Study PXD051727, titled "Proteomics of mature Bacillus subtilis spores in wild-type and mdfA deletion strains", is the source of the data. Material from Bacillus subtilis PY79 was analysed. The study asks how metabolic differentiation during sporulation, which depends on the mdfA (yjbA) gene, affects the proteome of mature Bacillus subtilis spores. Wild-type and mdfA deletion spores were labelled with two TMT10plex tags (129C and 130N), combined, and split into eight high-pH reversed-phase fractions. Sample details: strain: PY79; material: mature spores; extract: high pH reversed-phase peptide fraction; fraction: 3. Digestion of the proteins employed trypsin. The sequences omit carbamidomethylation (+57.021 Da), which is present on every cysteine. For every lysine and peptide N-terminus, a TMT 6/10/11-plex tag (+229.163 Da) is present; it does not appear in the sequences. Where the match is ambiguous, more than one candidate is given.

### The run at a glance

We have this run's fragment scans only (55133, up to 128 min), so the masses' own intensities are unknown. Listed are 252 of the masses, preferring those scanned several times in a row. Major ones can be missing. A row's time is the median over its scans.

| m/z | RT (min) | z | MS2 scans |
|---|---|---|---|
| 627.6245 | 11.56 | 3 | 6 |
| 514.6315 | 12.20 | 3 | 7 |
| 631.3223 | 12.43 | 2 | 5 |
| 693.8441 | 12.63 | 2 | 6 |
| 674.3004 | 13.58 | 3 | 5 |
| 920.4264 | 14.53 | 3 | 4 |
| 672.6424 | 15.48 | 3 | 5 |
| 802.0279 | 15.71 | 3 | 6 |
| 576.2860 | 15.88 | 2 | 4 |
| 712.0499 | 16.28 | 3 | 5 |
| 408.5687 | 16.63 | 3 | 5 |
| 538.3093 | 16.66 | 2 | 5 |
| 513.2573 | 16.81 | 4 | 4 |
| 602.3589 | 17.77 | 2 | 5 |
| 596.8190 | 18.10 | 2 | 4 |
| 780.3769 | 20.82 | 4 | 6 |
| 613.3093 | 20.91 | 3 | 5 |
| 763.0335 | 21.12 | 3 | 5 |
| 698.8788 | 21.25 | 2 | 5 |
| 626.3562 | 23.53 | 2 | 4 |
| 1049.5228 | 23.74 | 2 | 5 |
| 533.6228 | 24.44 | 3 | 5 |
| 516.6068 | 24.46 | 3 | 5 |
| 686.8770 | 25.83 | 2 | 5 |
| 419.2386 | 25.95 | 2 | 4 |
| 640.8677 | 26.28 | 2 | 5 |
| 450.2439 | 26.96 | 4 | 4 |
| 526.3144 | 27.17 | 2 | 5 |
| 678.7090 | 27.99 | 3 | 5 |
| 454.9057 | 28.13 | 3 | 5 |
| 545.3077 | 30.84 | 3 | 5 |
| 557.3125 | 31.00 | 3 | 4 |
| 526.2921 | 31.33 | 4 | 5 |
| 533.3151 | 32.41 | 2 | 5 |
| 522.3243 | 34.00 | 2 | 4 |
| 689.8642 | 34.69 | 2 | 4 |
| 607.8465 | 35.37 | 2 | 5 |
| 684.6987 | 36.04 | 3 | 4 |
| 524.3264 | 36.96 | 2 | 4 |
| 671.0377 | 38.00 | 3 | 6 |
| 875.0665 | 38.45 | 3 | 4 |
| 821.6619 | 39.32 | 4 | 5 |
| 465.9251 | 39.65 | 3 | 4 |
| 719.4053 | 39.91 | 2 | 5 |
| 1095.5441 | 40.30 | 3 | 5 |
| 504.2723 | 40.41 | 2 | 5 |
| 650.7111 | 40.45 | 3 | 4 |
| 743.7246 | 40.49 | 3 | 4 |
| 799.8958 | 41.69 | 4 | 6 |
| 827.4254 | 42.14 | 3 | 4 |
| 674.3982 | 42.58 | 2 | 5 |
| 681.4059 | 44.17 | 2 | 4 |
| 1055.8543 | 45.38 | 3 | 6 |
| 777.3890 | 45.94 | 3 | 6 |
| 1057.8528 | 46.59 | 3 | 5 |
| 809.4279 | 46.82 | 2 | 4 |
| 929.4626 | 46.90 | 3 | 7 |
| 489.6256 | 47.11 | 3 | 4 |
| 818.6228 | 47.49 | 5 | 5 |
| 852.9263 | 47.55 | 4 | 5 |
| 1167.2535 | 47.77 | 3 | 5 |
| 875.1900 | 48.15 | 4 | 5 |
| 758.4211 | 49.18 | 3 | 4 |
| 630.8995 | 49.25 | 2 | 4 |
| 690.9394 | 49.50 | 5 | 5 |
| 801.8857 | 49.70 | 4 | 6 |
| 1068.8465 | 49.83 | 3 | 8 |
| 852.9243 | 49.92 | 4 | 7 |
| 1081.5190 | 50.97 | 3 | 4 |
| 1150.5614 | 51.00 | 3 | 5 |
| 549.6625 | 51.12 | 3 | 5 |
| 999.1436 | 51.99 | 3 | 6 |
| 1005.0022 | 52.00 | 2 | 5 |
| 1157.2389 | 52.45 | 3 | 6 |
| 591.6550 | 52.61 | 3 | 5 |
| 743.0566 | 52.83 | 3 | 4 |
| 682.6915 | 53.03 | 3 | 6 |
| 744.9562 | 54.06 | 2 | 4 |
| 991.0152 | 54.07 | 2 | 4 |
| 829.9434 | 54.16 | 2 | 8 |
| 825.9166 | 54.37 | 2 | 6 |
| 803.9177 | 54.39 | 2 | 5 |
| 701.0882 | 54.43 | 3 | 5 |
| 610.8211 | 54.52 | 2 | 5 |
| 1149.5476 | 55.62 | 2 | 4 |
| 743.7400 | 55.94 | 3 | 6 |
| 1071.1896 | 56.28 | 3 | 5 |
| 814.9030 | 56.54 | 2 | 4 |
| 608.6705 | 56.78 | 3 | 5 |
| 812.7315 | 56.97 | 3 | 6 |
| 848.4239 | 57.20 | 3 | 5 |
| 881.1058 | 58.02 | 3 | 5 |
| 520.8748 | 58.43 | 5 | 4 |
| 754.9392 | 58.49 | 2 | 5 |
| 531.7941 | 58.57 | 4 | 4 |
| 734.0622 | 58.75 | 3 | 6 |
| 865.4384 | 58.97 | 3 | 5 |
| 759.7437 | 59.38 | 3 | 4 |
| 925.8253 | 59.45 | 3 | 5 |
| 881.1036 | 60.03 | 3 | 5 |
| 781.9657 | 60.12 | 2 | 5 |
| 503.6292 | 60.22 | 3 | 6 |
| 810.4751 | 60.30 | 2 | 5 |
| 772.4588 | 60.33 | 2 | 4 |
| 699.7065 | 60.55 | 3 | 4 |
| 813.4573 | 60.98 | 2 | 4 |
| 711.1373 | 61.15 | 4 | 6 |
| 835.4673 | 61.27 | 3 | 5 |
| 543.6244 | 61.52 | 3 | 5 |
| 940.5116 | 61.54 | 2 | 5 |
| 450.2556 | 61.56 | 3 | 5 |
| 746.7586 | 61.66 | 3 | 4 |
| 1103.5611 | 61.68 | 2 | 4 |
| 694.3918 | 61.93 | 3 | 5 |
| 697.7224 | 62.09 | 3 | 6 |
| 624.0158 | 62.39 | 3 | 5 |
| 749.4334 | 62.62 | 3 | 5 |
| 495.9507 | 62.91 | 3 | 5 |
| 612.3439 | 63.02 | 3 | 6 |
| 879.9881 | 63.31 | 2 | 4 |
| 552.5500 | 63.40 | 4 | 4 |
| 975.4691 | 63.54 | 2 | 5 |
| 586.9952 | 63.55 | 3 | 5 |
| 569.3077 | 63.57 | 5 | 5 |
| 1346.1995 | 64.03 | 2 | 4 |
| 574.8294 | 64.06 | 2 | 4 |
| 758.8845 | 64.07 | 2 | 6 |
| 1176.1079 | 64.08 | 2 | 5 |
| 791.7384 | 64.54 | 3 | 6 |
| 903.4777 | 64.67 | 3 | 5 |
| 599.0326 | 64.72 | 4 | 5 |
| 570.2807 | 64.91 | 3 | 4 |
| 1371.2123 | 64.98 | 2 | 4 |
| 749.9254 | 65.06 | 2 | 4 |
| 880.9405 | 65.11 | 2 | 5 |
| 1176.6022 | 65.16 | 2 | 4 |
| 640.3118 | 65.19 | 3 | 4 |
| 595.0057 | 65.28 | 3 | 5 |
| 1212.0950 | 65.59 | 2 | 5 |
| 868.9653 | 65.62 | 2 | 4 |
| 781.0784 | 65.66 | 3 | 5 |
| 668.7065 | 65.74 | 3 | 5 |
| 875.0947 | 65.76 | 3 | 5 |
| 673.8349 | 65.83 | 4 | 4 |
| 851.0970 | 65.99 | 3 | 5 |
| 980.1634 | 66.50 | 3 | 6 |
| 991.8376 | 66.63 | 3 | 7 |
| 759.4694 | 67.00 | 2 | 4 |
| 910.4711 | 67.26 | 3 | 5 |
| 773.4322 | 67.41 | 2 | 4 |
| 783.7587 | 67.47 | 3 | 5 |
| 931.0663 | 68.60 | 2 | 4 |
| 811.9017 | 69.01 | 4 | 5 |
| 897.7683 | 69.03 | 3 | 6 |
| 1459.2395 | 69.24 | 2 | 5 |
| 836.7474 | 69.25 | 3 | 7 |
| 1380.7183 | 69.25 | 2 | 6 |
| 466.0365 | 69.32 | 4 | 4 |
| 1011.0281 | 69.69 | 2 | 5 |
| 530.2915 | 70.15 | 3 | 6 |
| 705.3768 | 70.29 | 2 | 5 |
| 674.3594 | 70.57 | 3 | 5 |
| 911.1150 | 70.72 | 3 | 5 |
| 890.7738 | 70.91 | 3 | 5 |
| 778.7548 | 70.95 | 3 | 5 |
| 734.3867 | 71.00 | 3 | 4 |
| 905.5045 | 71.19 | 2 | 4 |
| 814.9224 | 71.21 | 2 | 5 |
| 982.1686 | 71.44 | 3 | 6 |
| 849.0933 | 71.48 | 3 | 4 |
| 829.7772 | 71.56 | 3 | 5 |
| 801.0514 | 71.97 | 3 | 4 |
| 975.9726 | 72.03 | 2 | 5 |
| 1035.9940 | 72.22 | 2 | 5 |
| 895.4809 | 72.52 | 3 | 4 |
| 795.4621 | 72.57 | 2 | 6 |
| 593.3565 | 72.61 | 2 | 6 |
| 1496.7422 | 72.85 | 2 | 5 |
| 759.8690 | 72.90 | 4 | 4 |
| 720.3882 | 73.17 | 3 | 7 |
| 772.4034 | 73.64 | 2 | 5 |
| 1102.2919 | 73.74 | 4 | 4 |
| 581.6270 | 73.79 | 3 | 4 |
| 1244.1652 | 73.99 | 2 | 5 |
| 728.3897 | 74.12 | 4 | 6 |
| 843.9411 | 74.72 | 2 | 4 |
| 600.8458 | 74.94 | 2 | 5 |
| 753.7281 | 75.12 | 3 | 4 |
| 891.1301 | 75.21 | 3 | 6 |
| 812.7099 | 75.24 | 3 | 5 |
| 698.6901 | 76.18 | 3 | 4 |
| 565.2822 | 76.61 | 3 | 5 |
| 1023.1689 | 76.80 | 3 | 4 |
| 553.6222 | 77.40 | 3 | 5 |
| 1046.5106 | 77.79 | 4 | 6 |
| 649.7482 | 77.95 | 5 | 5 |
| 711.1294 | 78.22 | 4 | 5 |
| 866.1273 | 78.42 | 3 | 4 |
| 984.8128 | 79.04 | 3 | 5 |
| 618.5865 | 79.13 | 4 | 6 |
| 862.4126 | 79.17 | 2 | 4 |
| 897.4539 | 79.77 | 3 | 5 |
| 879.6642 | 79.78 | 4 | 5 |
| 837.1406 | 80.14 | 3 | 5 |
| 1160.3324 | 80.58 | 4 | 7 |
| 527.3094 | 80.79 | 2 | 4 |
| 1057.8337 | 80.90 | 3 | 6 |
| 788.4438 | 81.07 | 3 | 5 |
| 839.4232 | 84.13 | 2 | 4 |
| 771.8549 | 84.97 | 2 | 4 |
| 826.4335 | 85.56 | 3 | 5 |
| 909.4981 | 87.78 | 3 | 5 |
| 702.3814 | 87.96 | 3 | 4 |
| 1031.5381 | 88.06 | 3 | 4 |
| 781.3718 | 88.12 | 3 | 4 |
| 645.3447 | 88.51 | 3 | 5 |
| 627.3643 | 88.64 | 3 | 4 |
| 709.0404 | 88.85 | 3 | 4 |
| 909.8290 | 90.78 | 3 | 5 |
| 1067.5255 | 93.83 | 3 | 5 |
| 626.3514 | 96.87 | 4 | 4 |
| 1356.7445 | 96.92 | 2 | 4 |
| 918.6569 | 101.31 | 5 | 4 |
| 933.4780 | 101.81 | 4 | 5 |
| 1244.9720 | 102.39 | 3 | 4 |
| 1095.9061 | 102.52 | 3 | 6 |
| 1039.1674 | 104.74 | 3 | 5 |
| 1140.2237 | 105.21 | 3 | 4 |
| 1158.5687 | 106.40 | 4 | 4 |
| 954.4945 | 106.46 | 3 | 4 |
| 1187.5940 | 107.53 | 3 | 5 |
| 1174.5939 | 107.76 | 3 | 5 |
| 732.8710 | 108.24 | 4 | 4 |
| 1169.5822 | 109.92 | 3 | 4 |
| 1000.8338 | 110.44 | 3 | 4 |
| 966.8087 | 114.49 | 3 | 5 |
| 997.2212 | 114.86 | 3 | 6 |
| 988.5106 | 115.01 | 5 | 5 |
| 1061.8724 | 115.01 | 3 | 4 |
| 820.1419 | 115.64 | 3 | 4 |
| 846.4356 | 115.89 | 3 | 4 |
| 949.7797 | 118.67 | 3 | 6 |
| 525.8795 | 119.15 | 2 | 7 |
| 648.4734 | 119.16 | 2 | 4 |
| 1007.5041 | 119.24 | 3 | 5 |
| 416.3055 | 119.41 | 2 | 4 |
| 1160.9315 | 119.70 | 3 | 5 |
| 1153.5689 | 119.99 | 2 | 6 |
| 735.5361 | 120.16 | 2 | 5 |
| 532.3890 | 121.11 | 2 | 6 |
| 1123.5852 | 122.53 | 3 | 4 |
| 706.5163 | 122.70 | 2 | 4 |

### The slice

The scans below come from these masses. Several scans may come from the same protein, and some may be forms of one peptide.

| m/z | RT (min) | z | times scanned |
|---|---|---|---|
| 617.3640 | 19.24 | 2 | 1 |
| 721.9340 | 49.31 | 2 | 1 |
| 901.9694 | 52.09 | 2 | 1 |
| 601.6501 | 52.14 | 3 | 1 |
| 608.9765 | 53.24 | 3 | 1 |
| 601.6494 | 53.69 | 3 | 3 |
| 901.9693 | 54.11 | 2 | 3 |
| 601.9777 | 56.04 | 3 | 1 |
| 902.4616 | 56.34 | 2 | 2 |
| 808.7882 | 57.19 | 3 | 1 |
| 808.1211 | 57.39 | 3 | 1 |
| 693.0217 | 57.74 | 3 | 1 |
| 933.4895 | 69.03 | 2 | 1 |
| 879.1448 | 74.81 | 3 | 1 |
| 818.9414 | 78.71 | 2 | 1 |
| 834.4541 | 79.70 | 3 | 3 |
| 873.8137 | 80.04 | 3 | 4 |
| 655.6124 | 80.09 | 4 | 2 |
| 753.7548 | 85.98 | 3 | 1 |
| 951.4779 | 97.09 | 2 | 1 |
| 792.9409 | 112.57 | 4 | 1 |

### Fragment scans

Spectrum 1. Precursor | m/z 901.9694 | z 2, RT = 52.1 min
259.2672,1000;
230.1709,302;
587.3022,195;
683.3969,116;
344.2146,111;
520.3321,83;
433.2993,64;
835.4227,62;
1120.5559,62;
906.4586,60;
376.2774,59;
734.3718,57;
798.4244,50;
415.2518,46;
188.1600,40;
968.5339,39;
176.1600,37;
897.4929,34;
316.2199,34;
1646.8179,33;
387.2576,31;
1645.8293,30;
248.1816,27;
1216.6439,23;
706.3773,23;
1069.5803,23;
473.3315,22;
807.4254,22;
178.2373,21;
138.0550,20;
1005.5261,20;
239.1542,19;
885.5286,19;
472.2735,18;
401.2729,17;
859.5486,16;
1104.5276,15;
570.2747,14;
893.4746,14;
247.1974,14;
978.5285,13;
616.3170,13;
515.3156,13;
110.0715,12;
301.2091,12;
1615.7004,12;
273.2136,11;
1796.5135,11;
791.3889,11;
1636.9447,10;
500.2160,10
Fragment ions: y(1) (376.2774); y(2) (433.2993); y(3) (520.3321); y(4) (683.3969); y(5) (798.4244); y(6) (897.4929); y(7) (968.5339); y(8) (1069.5803); y(9) (1216.6439); b(1) (344.2146); b(2) (415.2518); b(3) (472.2735); b(4) (587.3022); b(5) (734.3718); b(6) (835.4227); b(7) (906.4586); b(8) (1005.5261); b(9) (1120.5559); b(4)-NH3 (570.2747); a(1) (316.2199); a(2) (387.2576); a(5) (706.3773); a(6) (807.4254); whole tag (230.1709)
Proposed peptide: NAGDFTAVDYSGK, probability 0.99

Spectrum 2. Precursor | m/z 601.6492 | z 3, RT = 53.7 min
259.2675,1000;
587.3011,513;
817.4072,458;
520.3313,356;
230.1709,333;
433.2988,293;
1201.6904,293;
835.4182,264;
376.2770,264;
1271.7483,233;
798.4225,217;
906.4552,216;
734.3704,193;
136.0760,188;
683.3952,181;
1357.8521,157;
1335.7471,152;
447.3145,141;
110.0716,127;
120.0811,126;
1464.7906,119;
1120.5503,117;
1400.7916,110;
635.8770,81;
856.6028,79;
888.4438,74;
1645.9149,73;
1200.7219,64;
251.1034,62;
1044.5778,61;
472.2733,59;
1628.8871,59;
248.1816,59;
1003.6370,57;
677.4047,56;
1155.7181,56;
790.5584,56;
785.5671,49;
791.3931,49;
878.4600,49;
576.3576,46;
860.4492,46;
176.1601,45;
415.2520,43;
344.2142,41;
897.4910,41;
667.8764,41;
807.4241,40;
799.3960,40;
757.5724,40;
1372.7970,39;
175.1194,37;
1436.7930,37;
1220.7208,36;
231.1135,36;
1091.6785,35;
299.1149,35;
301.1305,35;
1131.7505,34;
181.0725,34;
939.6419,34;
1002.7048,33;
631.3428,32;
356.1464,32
The same neutral mass as scan 1, in a different charge state, but 2 min later. The peaks in common include that scan's b(7), b(9), y(1), y(2), y(3), y(4), y(5) and y(6).
Fragment ions: y(1) (376.2770); y(2) (433.2988); y(3) (520.3313); y(4) (683.3952); y(5) (798.4225); y(6) (897.4910); b(1) (344.2142); b(2) (415.2520); b(3) (472.2733); b(4) (587.3011); b(5) (734.3704); b(6) (835.4182); b(7) (906.4552); b(9) (1120.5503); b(6)-H2O (817.4072); b(7)-H2O (888.4438); a(6) (807.4241); a(7) (878.4600); int. YS (251.1034); immonium F (120.0811); immonium Y (136.0760); whole tag (230.1709)
Proposed peptide: NAGDFTAVDYSGK, probability 0.99

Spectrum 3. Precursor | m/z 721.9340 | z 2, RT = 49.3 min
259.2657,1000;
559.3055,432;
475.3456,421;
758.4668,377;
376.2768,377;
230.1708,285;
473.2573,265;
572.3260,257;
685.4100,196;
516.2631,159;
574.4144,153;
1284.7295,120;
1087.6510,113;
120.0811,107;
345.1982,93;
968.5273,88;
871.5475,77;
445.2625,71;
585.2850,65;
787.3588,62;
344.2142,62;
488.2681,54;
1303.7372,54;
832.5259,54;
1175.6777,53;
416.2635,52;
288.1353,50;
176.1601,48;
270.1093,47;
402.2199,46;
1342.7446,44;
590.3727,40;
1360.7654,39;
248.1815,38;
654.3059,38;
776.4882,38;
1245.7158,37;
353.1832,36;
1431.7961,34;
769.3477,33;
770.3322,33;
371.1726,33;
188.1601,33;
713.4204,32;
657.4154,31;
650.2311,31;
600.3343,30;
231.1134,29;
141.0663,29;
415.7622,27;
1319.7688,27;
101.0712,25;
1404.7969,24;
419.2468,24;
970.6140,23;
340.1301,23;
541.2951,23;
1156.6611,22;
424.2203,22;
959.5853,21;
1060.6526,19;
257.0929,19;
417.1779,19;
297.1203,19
Fragment ions: y(1) (376.2768); y(2) (475.3456); y(3) (590.3727); y(5) (758.4668); y(6) (871.5475); y(7) (970.6140); b(1) (344.2142); b(2) (473.2573); b(3) (572.3260); b(4) (685.4100); b(7) (968.5273); a(2) (445.2625); a(4) (657.4154); parent-NH3^2 (713.4204); whole tag (230.1708)
Proposed peptide: NEVLPADVK, probability 0.99

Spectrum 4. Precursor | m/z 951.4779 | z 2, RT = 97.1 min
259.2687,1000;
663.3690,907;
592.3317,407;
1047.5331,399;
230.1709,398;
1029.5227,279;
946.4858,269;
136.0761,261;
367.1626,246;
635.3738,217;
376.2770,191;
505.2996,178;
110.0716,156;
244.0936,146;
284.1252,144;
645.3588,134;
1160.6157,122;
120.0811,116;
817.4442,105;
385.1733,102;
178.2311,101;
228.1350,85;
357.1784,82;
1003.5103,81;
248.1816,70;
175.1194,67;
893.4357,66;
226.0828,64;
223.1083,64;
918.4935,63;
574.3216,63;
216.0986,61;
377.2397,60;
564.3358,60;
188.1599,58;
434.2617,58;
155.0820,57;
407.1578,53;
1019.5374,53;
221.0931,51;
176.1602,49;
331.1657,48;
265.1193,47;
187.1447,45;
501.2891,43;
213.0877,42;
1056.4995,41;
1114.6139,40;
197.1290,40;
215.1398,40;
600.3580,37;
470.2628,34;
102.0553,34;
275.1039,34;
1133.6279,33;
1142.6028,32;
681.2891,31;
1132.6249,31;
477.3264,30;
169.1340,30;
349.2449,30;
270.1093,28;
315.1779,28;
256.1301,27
Fragment ions: y(2) (223.1083); b(1) (377.2397); b(2) (434.2617); b(3) (505.2996); b(4) (592.3317); b(5) (663.3690); b(7) (817.4442); b(8) (946.4858); b(9) (1047.5331); b(10) (1160.6157); b(4)-H2O (574.3216); b(5)-H2O (645.3588); b(9)-H2O (1029.5227); b(10)-H2O (1142.6028); a(1) (349.2449); a(4) (564.3358); a(5) (635.3738); a(8) (918.4935); a(9) (1019.5374); a(10) (1132.6249); int. PG (155.0820); int. TI-CO (187.1447); int. TI-H2O (197.1290); int. TI (215.1398); int. GAS (216.0986); int. YG (221.0931); int. NE-H2O (226.0828); int. IN (228.1350); int. NE (244.0936); int. SAP (256.1301); int. PGE (284.1252); int. INE (357.1784); int. PGET (385.1733); int. NEY (407.1578); int. IINE (470.2628); immonium E (102.0553); immonium F (120.0811); immonium Y (136.0761); whole tag (230.1709); a(10) iso1 (1133.6279)
Proposed peptide: FGASAPGETIINEYGF, probability 0.99

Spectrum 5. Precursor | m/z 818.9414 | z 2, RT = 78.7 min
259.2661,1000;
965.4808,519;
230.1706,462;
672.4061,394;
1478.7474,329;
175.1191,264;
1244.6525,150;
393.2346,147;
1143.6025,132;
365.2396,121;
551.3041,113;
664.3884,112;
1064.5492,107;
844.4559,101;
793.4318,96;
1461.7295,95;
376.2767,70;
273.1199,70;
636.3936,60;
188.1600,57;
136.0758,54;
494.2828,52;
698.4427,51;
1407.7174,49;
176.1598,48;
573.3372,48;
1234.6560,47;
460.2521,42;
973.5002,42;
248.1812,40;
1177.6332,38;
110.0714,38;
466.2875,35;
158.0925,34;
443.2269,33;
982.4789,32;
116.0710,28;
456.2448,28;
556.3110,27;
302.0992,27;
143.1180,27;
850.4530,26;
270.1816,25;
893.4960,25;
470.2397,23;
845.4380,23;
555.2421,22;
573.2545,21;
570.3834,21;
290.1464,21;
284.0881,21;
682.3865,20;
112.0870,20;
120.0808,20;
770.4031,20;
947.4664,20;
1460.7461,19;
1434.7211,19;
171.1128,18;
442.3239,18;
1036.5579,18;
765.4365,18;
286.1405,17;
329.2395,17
Fragment ions: y(1) (175.1191); y(2) (290.1464); y(4) (460.2521); y(5) (573.3372); y(6) (672.4061); y(8) (844.4559); y(9) (973.5002); y(11) (1143.6025); y(12) (1244.6525); b(1) (393.2346); b(2) (494.2828); b(3) (551.3041); b(4) (664.3884); b(5) (793.4318); b(6) (850.4530); b(7) (965.4808); b(8) (1064.5492); b(9) (1177.6332); b(10) (1234.6560); y(1)-NH3 (158.0925); y(2)-NH3 (273.1199); y(4)-NH3 (443.2269); y(5)-NH3 (556.3110); y(7)-NH3 (770.4031); b(7)-H2O (947.4664); a(1) (365.2396); a(2) (466.2875); a(4) (636.3936); a(5) (765.4365); a(8) (1036.5579); int. GL-CO (143.1180); int. GL (171.1128); int. VLG (270.1816); int. EGD-H2O (284.0881); int. GID (286.1405); int. EGD (302.0992); immonium R-NH3 (112.0870); immonium Y (136.0758); whole tag (230.1706)
Proposed peptide: YTGLEGDVLGIDR, probability 0.99

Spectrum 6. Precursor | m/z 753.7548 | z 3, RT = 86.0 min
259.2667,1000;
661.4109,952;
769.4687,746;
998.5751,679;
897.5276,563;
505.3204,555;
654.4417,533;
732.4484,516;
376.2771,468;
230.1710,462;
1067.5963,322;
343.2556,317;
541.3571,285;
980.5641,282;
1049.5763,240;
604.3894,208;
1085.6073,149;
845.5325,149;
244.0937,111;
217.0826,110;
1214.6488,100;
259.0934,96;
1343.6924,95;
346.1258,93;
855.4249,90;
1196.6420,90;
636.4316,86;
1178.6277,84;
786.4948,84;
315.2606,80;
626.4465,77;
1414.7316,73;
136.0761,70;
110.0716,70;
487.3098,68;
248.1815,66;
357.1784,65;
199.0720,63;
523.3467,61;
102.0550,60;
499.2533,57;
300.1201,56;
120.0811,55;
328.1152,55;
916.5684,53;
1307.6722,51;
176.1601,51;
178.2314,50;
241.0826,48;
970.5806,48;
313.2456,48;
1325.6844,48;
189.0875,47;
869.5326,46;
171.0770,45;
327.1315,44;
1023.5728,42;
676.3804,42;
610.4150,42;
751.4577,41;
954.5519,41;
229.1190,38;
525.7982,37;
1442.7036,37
Fragment ions: y(1) (376.2771); y(2) (505.3204); y(3) (604.3894); y(4) (661.4109); y(5) (732.4484); y(6) (845.5325); y(7) (916.5684); b(1) (343.2556); b(3) (541.3571); b(4) (654.4417); b(5) (769.4687); b(6) (897.5276); b(7) (998.5751); b(8) (1085.6073); b(9) (1214.6488); b(10) (1343.6924); b(11) (1414.7316); y(2)-H2O (487.3098); b(3)-H2O (523.3467); b(4)-H2O (636.4316); b(5)-H2O (751.4577); b(7)-H2O (980.5641); b(8)-H2O (1067.5963); b(9)-H2O (1196.6420); b(10)-H2O (1325.6844); a(1) (315.2606); a(4) (626.4465); a(6) (869.5326); a(7) (970.5806); int. TS-H2O (171.0770); int. TS (189.0875); int. SE-H2O (199.0720); int. SE (217.0826); int. ID (229.1190); int. EE-H2O (241.0826); int. DQ (244.0937); int. EE (259.0934); int. SEE-H2O (328.1152); int. SEE (346.1258); int. IDQ (357.1784); immonium E (102.0550); whole tag (230.1710)
Proposed peptide: LPTIDQTSEEALAGVEK, probability 0.99

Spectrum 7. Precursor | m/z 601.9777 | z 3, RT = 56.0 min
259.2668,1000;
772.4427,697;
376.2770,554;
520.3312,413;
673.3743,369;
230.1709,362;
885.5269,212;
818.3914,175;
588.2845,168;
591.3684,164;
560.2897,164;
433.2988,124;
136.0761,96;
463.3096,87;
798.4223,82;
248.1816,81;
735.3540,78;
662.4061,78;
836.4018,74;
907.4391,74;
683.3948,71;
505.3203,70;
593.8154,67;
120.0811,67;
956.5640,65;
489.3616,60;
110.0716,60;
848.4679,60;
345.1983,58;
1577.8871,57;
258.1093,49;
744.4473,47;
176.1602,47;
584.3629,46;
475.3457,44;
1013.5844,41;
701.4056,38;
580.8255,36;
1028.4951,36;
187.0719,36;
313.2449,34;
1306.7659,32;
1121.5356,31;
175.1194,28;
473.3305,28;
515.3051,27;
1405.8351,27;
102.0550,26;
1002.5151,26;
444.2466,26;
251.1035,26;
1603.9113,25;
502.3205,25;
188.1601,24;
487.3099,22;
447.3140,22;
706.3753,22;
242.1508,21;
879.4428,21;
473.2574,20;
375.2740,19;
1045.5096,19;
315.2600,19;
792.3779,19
Against scan 2, the neutral mass is about 0.99 Da heavier. Recurring here: that scan's y(1), y(2), y(3), y(4) and y(5). Moved by the same mass: scan 2's b(1) to 345.1983, b(3) to 473.2574, b(4) to 588.2845, b(5) to 735.3540, b(6) to 836.4018.
Fragment ions: y(1) (376.2770); y(2) (433.2988); y(3) (520.3312); y(4) (683.3948); y(5) (798.4223); b(1) (345.1983); b(3) (473.2574); b(4) (588.2845); b(5) (735.3540); b(6) (836.4018); b(7) (907.4391); b(9) (1121.5356); y(3)-H2O (502.3205); b(6)-H2O (818.3914); a(4) (560.2897); a(7) (879.4428); immonium F (120.0811); immonium Y (136.0761); whole tag (230.1709)
Proposed peptide: N[+0.9840]AGDFTAVDYSGK, probability 0.99

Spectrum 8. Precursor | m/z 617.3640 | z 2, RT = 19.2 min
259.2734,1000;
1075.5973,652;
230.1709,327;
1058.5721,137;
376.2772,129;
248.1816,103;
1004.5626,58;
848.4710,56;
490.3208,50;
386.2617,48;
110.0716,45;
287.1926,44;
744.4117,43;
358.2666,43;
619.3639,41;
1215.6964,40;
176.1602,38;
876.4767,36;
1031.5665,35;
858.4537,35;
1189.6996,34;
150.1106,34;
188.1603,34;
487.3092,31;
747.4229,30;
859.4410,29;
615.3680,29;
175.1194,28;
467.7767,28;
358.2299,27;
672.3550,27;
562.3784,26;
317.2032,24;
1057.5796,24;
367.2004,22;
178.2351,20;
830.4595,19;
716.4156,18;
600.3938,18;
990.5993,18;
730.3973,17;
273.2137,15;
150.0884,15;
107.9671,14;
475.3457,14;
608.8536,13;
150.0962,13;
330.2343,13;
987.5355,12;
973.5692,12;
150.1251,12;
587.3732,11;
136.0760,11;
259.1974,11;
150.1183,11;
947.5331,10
Fragment ions: y(1) (376.2772); y(2) (490.3208); y(3) (619.3639); y(4) (747.4229); y(5) (848.4710); y(6) (947.5331); b(1) (287.1926); b(2) (386.2617); b(3) (487.3092); b(4) (615.3680); b(5) (744.4117); b(6) (858.4537); y(4)-NH3 (730.3973); y(5)-H2O (830.4595); a(1) (259.1974); a(2) (358.2666); a(4) (587.3732); a(5) (716.4156); parent-NH3^2 (608.8536); whole tag (230.1709)
Proposed peptide: GVTQENK, probability 0.99

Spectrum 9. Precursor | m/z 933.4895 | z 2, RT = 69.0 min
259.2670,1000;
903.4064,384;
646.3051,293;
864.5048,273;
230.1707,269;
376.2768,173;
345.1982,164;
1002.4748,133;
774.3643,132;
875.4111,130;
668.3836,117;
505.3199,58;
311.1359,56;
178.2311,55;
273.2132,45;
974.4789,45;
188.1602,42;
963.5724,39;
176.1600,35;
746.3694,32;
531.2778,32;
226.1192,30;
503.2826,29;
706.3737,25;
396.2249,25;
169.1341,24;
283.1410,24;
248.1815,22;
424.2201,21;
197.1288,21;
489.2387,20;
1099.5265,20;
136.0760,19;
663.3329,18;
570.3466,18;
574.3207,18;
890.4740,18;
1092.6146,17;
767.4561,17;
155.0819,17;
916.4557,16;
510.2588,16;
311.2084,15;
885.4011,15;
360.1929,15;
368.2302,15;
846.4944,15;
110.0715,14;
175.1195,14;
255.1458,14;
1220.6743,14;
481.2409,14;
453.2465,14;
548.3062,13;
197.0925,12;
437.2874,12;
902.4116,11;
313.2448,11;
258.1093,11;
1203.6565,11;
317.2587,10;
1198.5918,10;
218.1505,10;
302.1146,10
Fragment ions: y(1) (376.2768); y(2) (505.3199); y(3) (668.3836); y(4) (767.4561); y(5) (864.5048); y(6) (963.5724); y(7) (1092.6146); y(8) (1220.6743); b(1) (345.1982); b(2) (531.2778); b(3) (646.3051); b(4) (774.3643); b(5) (903.4064); b(6) (1002.4748); b(7) (1099.5265); b(8) (1198.5918); y(5)-H2O (846.4944); y(8)-NH3 (1203.6565); b(5)-H2O (885.4011); a(2) (503.2826); a(4) (746.3694); a(5) (875.4111); a(6) (974.4789); int. VP-CO (169.1341); int. VP (197.1288); int. QE (258.1093); int. WD (302.1146); int. PVY (360.1929); int. PVYE (489.2387); immonium Y (136.0760); whole tag (230.1707)
Proposed peptide: DWDQEVPVYEK, probability 0.99

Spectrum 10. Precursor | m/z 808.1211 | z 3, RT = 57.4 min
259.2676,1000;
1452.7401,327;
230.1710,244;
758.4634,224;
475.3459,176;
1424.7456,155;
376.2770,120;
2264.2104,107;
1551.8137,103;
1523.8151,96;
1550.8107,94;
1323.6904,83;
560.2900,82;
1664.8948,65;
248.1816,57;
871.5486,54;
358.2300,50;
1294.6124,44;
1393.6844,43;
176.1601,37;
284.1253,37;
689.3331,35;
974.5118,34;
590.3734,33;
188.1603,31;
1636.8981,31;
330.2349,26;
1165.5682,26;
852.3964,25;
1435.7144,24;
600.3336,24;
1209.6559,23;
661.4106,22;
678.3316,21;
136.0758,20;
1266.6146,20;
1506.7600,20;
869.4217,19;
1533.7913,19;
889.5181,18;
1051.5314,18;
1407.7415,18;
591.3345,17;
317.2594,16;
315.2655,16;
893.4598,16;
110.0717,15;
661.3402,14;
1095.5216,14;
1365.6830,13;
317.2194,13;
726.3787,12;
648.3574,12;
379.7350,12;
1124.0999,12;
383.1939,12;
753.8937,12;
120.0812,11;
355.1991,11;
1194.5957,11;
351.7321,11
Relative to scan 3, this peptide measures about 979.49 Da heavier. Recurring here: that scan's y(1), y(2), y(3), y(5) and y(6). Moved by the same mass: scan 3's b(1) to 1323.6904 (b(7) here), b(2) to 1452.7401 (b(8) here), b(3) to 1551.8137 (b(9) here), b(4) to 1664.8948 (b(10) here).
Fragment ions: y(1) (376.2770); y(2) (475.3459); y(3) (590.3734); y(4) (661.4106); y(5) (758.4634); y(5)^2 (379.7350); y(6) (871.5486); b(1) (358.2300); b(3) (560.2900); b(4) (689.3331); b(5) (852.3964); b(6) (1209.6559); b(7) (1323.6904); b(8) (1452.7401); b(9) (1551.8137); b(10) (1664.8948); b(13)^2 (974.5118); b(8)-NH3 (1435.7144); b(9)-H2O (1533.7913); a(1) (330.2349); a(4) (661.3402); a(8) (1424.7456); a(9) (1523.8151); a(10) (1636.8981); int. PAD (284.1253); int. PADV (383.1939); immonium Y (136.0758); whole tag (230.1710)
Proposed peptide: QSDEYKNEVLPADVK, probability 0.99

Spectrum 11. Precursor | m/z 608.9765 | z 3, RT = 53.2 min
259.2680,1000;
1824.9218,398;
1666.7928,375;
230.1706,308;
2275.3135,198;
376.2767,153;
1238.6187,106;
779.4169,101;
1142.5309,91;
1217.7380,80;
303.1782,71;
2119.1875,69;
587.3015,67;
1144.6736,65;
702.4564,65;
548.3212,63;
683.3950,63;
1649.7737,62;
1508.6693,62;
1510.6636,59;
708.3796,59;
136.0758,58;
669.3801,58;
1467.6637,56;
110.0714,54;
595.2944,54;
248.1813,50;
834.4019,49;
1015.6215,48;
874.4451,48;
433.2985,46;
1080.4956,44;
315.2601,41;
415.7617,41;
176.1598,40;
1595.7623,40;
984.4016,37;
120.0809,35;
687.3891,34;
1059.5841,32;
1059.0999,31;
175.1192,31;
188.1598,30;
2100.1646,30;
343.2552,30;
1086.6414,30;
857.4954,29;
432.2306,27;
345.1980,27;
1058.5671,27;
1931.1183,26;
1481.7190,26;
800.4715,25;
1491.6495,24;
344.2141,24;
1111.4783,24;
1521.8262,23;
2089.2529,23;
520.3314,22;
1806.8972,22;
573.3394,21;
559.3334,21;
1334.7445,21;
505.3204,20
Fragment ions: y(1) (376.2767); y(2) (433.2985); y(3) (520.3314); y(4) (683.3950); y(9) (1238.6187); y(12) (1481.7190); b(1) (344.2141); b(4) (587.3015); b(9) (1142.5309); parent (1824.9218); immonium F (120.0809); immonium Y (136.0758); whole tag (230.1706)
Proposed peptide: NAGDFTAVDYSGK + a sodium ion in place of a proton (+21.982 Da) (site open), probability 0.40

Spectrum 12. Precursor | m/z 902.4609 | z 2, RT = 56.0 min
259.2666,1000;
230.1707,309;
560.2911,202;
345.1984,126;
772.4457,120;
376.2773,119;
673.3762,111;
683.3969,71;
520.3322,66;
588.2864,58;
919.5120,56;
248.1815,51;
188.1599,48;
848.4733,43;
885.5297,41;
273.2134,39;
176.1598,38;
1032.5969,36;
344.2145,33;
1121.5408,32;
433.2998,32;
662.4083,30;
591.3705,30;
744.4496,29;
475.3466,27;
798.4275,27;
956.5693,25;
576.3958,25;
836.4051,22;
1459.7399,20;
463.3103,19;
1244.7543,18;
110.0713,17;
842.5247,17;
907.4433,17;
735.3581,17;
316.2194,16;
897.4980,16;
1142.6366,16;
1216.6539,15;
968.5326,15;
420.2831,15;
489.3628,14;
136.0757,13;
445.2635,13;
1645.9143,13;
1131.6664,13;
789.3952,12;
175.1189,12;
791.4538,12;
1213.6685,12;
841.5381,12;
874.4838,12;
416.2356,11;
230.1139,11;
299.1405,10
Same neutral mass as scan 7, at another charge and at about the same time. The peaks in common include scan 7's b(6), b(7), b(9), y(1), y(2), y(3), y(4) and y(5).
Fragment ions: y(1) (376.2773); y(2) (433.2998); y(3) (520.3322); y(4) (683.3969); y(5) (798.4275); y(6) (897.4980); y(7) (968.5326); y(9) (1216.6539); y(12) (1459.7399); b(1) (345.1984); b(2) (416.2356); b(4) (588.2864); b(5) (735.3581); b(6) (836.4051); b(7) (907.4433); b(9) (1121.5408); a(3) (445.2635); a(4) (560.2911); immonium Y (136.0757); whole tag (230.1707)
Proposed peptide: N[+0.9840]AGDFTAVDYSGK, probability 0.99

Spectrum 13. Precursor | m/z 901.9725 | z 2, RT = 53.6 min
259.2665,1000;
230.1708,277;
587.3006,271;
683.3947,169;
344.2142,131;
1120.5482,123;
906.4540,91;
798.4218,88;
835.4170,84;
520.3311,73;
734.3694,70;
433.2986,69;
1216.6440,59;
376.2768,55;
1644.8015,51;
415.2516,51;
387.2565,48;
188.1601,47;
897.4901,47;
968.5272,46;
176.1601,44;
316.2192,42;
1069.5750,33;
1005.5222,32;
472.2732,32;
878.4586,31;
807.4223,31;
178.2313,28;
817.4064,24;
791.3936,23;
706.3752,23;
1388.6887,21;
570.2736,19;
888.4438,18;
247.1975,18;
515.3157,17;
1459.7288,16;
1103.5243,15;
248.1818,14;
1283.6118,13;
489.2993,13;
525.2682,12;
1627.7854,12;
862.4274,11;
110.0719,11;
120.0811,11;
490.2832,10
The same neutral mass as scan 2, in a different charge state and at about the same time. Recurring here: scan 2's b(7), b(9), y(1), y(2), y(3), y(4), y(5) and y(6).
Fragment ions: y(1) (376.2768); y(2) (433.2986); y(3) (520.3311); y(4) (683.3947); y(5) (798.4218); y(6) (897.4901); y(7) (968.5272); y(8) (1069.5750); y(9) (1216.6440); y(11) (1388.6887); y(12) (1459.7288); b(1) (344.2142); b(2) (415.2516); b(3) (472.2732); b(4) (587.3006); b(5) (734.3694); b(6) (835.4170); b(7) (906.4540); b(8) (1005.5222); b(9) (1120.5482); b(10) (1283.6118); b(4)-NH3 (570.2736); b(6)-H2O (817.4064); b(7)-H2O (888.4438); b(9)-NH3 (1103.5243); a(1) (316.2192); a(2) (387.2565); a(5) (706.3752); a(6) (807.4223); a(7) (878.4586); immonium F (120.0811); whole tag (230.1708)
Proposed peptide: NAGDFTAVDYSGK, probability 0.99

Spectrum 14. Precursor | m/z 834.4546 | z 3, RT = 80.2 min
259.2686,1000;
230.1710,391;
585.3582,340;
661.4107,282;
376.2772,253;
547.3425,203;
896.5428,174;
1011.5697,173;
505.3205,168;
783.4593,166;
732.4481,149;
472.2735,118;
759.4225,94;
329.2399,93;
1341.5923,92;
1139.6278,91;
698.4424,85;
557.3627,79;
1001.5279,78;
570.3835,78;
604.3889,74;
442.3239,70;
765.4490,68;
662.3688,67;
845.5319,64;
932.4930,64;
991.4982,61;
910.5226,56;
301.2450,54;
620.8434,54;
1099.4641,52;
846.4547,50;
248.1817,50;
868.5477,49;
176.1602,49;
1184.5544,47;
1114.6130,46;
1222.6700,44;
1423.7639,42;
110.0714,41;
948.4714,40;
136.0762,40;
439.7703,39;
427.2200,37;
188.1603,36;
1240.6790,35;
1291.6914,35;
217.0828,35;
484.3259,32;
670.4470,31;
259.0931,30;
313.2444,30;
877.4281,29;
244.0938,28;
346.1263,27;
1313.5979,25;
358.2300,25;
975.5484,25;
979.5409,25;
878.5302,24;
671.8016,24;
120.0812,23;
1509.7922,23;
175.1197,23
Against scan 6, this peptide measures about 242.10 Da heavier. Recurring here: that scan's y(1), y(2), y(3), y(4), y(5) and y(6). Moved by the same mass: scan 6's b(1) to 585.3582 (b(3) here), b(3) to 783.4593 (b(5) here), b(4) to 896.5428 (b(6) here), b(5) to 1011.5697 (b(7) here), b(6) to 1139.6278 (b(8) here).
Fragment ions: y(1) (376.2772); y(2) (505.3205); y(3) (604.3889); y(4) (661.4107); y(5) (732.4481); y(6) (845.5319); b(1) (358.2300); b(2) (472.2735); b(3) (585.3582); b(5) (783.4593); b(6) (896.5428); b(7) (1011.5697); b(8) (1139.6278); b(9) (1240.6790); b(5)-H2O (765.4490); b(6)-H2O (878.5302); b(9)-H2O (1222.6700); a(3) (557.3627); a(6) (868.5477); int. SEE (346.1263); int. PTID (427.2200); whole tag (230.1710)
Proposed peptide: QNLPTIDQTSEEALAGVEK, probability 0.99

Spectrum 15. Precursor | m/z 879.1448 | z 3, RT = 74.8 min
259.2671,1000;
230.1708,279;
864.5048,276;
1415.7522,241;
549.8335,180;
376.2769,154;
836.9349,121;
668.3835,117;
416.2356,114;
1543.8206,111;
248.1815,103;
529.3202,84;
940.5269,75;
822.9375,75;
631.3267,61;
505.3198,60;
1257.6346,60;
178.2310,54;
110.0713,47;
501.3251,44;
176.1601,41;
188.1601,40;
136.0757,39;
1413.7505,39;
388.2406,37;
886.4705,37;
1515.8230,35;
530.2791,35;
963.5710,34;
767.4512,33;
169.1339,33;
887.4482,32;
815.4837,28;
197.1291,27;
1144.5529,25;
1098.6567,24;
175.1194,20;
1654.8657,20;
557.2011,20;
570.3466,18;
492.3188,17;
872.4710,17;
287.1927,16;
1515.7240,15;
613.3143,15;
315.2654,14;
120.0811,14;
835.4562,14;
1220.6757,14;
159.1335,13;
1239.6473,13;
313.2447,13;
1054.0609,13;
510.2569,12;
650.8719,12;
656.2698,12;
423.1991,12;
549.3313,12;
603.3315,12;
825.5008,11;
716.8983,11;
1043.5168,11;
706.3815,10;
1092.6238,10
Relative to scan 9, the neutral mass is about 769.45 Da heavier. The peaks in common include that scan's y(1), y(2), y(3), y(4), y(5), y(6), y(7) and y(8). Moved by the same mass: scan 9's b(3) to 1415.7522 (b(8) here), b(4) to 1543.8206 (b(9) here).
Fragment ions: y(1) (376.2769); y(2) (505.3198); y(3) (668.3835); y(4) (767.4512); y(5) (864.5048); y(6) (963.5710); y(7) (1092.6238); y(8) (1220.6757); y(13)^2 (1054.0609); b(1) (287.1927); b(2) (416.2356); b(3) (529.3202); b(5)^2 (492.3188); b(6) (1098.6567); b(6)^2 (549.8335); b(7)^2 (650.8719); b(8) (1415.7522); b(9) (1543.8206); b(10)^2 (836.9349); b(11)^2 (886.4705); b(10)-H2O (1654.8657); a(2) (388.2406); a(3) (501.3251); a(9) (1515.8230); int. VP-CO (169.1339); int. VP (197.1291); int. PKD (570.3466); int. PKDW[+15.9949]D (887.4482); immonium Y (136.0757); whole tag (230.1708)
Proposed peptide: GELPKDW[+15.9949]DQEVPVYEK, probability 0.90

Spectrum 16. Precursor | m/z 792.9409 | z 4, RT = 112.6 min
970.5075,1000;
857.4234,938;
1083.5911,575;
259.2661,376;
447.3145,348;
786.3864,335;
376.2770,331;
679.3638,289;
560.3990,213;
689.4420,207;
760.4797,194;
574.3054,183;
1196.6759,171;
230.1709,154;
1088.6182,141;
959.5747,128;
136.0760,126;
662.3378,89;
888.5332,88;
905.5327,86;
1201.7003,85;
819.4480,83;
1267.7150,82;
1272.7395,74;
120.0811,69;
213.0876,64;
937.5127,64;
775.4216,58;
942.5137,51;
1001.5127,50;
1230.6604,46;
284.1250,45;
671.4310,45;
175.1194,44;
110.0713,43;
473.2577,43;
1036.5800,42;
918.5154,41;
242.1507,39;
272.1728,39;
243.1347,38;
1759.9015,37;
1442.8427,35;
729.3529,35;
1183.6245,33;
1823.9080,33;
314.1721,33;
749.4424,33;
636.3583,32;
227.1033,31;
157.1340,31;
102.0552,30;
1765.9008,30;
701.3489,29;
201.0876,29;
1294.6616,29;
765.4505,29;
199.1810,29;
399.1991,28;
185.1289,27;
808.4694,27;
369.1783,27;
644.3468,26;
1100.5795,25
Fragment ions: y(1) (376.2770); y(2) (447.3145); y(3) (560.3990); y(4) (689.4420); y(5) (760.4797); y(6) (888.5332); y(7) (959.5747); y(8) (1088.6182); y(9) (1201.7003); y(10) (1272.7395); y(12) (1442.8427); b(2) (473.2577); b(3) (574.3054); b(5) (786.3864); b(6) (857.4234); b(7) (970.5075); b(8) (1083.5911); b(9) (1196.6759); b(10) (1267.7150); y(4)-H2O (671.4310); y(17)-H2O^2 (942.5137); int. AL-CO (157.1340); int. AL (185.1289); int. EA (201.0876); int. PD (213.0876); int. GLA (242.1507); int. IE (243.1347); int. PDA (284.1250); int. AIE (314.1721); immonium E (102.0552); whole tag (230.1709)
Proposed peptide: NETPDALLIASGSEVGLAIEAQAELAK, probability 0.99

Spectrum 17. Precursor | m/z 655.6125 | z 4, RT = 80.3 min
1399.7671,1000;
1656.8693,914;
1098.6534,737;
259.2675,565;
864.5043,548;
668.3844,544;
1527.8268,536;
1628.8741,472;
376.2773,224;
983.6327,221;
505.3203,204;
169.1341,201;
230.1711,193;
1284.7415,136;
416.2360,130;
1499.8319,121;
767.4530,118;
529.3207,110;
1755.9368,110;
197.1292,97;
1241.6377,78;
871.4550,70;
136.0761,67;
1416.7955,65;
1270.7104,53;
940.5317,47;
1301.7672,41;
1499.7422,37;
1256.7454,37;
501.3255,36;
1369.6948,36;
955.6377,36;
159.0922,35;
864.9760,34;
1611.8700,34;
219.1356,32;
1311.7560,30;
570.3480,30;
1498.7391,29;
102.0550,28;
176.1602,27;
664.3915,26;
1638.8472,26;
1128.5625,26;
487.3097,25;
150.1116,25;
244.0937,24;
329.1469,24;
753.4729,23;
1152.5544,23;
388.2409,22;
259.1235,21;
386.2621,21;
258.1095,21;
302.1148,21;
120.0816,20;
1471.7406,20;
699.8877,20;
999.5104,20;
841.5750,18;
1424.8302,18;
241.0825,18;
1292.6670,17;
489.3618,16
Against scan 15, the neutral mass is about 15.99 Da lighter. Shared peaks include that scan's b(2), b(3), b(6), y(1), y(2), y(3), y(4) and y(5). Shifted by that mass: that scan's b(8) to 1399.7671, b(9) to 1527.8268.
Fragment ions: y(1) (376.2773); y(2) (505.3203); y(3) (668.3844); y(4) (767.4530); y(5) (864.5043); b(2) (416.2360); b(3) (529.3207); b(5) (983.6327); b(6) (1098.6534); b(7) (1284.7415); b(8) (1399.7671); b(9) (1527.8268); b(10) (1656.8693); b(11) (1755.9368); y(2)-H2O (487.3097); b(10)-H2O (1638.8472); a(2) (388.2409); a(3) (501.3255); a(5) (955.6377); a(7) (1256.7454); a(9) (1499.8319); a(10) (1628.8741); int. VP-CO (169.1341); int. VP (197.1292); int. DQ (244.0937); int. QE (258.1095); int. DW (302.1148); int. PKD (570.3480); int. PKDWD (871.4550); int. PKDWDQ (999.5104); immonium E (102.0550); immonium Y (136.0761); immonium W (159.0922); whole tag (230.1711)
Proposed peptide: GELPKDWDQEVPVYEK, probability 0.99

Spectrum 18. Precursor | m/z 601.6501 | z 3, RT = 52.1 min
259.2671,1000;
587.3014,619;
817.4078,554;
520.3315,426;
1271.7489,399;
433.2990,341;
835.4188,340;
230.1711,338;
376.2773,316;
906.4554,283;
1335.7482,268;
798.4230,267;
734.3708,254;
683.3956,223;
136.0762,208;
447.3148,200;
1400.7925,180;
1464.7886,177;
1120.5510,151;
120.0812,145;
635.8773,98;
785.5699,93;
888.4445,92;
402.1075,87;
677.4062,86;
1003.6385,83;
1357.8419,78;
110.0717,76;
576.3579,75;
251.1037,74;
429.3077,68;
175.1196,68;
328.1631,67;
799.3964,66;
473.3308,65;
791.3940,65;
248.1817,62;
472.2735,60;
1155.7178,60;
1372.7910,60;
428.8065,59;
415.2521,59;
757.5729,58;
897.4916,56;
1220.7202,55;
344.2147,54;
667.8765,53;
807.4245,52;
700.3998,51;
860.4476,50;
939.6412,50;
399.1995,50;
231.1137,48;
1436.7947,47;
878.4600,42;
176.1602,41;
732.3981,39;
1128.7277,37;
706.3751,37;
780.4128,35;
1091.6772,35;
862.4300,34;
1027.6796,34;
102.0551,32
Same neutral mass as scan 13, at another charge, but 2 min earlier. The peaks in common include scan 13's b(7), b(9), y(1), y(2), y(3), y(4), y(5) and y(6).
Fragment ions: y(1) (376.2773); y(2) (433.2990); y(3) (520.3315); y(4) (683.3956); y(5) (798.4230); y(6) (897.4916); b(1) (344.2147); b(2) (415.2521); b(3) (472.2735); b(4) (587.3014); b(5) (734.3708); b(6) (835.4188); b(7) (906.4554); b(9) (1120.5510); y(5)-H2O (780.4128); b(6)-H2O (817.4078); b(7)-H2O (888.4445); a(5) (706.3751); a(6) (807.4245); a(7) (878.4600); int. YS (251.1037); immonium F (120.0812); immonium Y (136.0762); whole tag (230.1711)
Proposed peptide: NAGDFTAVDYSGK, probability 0.99

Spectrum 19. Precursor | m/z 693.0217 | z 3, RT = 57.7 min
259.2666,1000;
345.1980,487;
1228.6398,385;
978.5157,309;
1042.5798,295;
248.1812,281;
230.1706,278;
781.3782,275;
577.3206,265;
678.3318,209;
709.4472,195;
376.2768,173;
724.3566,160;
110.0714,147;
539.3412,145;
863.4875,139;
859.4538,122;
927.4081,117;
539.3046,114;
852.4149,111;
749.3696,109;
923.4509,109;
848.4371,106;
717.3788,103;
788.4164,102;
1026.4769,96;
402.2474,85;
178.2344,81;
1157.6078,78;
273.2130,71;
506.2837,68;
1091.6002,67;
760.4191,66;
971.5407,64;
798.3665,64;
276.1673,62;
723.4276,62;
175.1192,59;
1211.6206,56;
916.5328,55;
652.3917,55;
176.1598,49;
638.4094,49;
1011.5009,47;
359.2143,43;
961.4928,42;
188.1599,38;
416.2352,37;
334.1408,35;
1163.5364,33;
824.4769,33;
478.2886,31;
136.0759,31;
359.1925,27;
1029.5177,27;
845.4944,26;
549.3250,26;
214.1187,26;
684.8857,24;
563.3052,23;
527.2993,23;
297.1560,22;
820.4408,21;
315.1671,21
Fragment ions: y(1) (175.1192); y(4) (402.2474); y(5) (539.3046); y(6) (652.3917); y(7) (723.4276); b(1) (359.2143); b(2) (506.2837); b(3) (577.3206); b(4) (724.3566); b(5) (781.3782); b(6) (852.4149); b(7) (923.4509); y(9)-CH4SO (863.4875); b(5)-CH4SO (717.3788); b(6)-CH4SO (788.4164); b(7)-CH4SO (859.4538); a(2) (478.2886); a(3) (549.3250); immonium H (110.0714); whole tag (230.1706)
Proposed peptide: EFAM[+15.9949]GAALNGM[+15.9949]ALHGGLR, probability 0.99

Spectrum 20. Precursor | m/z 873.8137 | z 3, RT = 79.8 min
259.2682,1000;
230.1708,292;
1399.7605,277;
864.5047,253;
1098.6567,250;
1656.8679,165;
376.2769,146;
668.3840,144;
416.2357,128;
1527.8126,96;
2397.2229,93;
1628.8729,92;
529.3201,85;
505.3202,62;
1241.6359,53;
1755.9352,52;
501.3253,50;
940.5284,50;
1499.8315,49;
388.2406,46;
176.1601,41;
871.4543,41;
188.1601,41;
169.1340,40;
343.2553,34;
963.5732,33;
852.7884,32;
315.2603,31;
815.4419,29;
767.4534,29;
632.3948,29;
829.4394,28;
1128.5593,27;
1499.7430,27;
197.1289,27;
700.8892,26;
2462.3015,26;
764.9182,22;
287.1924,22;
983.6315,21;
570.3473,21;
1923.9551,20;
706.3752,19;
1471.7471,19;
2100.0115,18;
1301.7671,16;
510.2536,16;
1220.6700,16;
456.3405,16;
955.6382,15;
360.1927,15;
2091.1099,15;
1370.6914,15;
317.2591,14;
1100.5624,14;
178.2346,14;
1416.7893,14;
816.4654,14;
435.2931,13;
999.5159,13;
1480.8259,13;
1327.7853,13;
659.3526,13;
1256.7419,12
Same neutral mass as scan 17, at another charge. The peaks in common include that scan's b(9), b(10), b(11), y(1), y(2), y(3), y(4) and y(5).
Fragment ions: y(1) (376.2769); y(2) (505.3202); y(3) (668.3840); y(4) (767.4534); y(5) (864.5047); y(6) (963.5732); y(8) (1220.6700); y(13) (2091.1099); b(1) (287.1924); b(2) (416.2357); b(3) (529.3201); b(5) (983.6315); b(6) (1098.6567); b(8) (1399.7605); b(9) (1527.8126); b(10) (1656.8679); b(11) (1755.9352); y(9)-H2O^2 (659.3526); a(2) (388.2406); a(3) (501.3253); a(5) (955.6382); a(9) (1499.8315); a(10) (1628.8729); int. VP-CO (169.1340); int. VP (197.1289); int. PVY (360.1927); int. PKD (570.3473); int. PKDWD (871.4543); int. PKDWDQ (999.5159); whole tag (230.1708)
Proposed peptide: GELPKDWDQEVPVYEK, probability 0.99

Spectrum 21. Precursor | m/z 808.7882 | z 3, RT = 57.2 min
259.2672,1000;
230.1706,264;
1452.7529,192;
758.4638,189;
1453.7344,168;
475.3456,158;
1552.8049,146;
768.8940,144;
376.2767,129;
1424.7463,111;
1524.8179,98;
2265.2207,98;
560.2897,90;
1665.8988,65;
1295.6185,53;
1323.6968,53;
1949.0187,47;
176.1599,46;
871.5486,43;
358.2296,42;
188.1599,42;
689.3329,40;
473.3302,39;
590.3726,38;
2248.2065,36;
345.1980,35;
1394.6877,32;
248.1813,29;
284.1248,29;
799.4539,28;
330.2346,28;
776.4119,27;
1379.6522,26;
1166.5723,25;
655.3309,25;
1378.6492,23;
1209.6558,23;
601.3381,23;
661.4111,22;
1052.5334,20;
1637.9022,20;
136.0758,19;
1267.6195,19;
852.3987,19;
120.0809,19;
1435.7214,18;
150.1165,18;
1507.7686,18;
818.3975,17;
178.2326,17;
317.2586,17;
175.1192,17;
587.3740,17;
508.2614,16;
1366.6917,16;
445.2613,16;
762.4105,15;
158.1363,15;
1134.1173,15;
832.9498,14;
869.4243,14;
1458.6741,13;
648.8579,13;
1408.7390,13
Fragment ions: y(1) (376.2767); y(2) (475.3456); y(3) (590.3726); y(4) (661.4111); y(5) (758.4638); y(6) (871.5486); b(1) (358.2296); b(2) (445.2613); b(3) (560.2897); b(4) (689.3329); b(5) (852.3987); b(6) (1209.6558); b(7) (1323.6968); b(8) (1452.7529); b(9)^2 (776.4119); b(10)^2 (832.9498); b(8)-NH3 (1435.7214); a(1) (330.2346); a(8) (1424.7463); int. PAD (284.1248); immonium Y (136.0758); whole tag (230.1706)
Proposed peptide: QSDEYKNEVLPADVK at M+2, probability 0.99

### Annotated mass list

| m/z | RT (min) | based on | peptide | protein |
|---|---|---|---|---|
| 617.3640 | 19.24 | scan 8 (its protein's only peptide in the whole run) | GVTQENK | yqcF (rests on one peptide) |
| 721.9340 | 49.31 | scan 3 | NEVLPADVK | tkt |
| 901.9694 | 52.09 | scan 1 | NAGDFTAVDYSGK | tkt |
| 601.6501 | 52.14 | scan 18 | NAGDFTAVDYSGK | tkt |
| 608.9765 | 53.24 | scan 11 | NAGDFTAVDYSGK plus a sodium ion in place of a proton (+21.982 Da), site not determined (only a guess) | tkt, if the peptide is right |
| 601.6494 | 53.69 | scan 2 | NAGDFTAVDYSGK | tkt |
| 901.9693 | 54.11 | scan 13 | NAGDFTAVDYSGK | tkt |
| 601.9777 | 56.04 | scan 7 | N[+0.9840]AGDFTAVDYSGK | tkt |
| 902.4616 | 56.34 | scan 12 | N[+0.9840]AGDFTAVDYSGK | tkt |
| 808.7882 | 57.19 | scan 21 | QSDEYKNEVLPADVK at M+2 | tkt |
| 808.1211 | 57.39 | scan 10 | QSDEYKNEVLPADVK | tkt |
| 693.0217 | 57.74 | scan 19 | EFAM[+15.9949]GAALNGM[+15.9949]ALHGGLR | tkt |
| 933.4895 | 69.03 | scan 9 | DWDQEVPVYEK | tkt |
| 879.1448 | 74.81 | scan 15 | GELPKDW[+15.9949]DQEVPVYEK | tkt |
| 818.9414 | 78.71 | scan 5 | YTGLEGDVLGIDR | tkt |
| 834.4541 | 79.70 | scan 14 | QNLPTIDQTSEEALAGVEK | tkt |
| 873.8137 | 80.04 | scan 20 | GELPKDWDQEVPVYEK | tkt |
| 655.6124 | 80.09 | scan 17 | GELPKDWDQEVPVYEK | tkt |
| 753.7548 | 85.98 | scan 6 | LPTIDQTSEEALAGVEK | tkt |
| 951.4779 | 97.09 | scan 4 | FGASAPGETIINEYGF | tkt |
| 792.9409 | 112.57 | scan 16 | NETPDALLIASGSEVGLAIEAQAELAK | tkt |

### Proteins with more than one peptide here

- Scans 1, 2, 3, 4, 5, 6, 7, 9, 10, 12, 13, 14, 15, 16, 17, 18, 19, 20 and 21: 11 peptides of Transketolase (tkt, P45694). These scans cover residues 335-350, 391-403, 411-428, 521-539, 549-575, 594-608 and 624-652 of its 667 residues. Scan 11 may belong here too.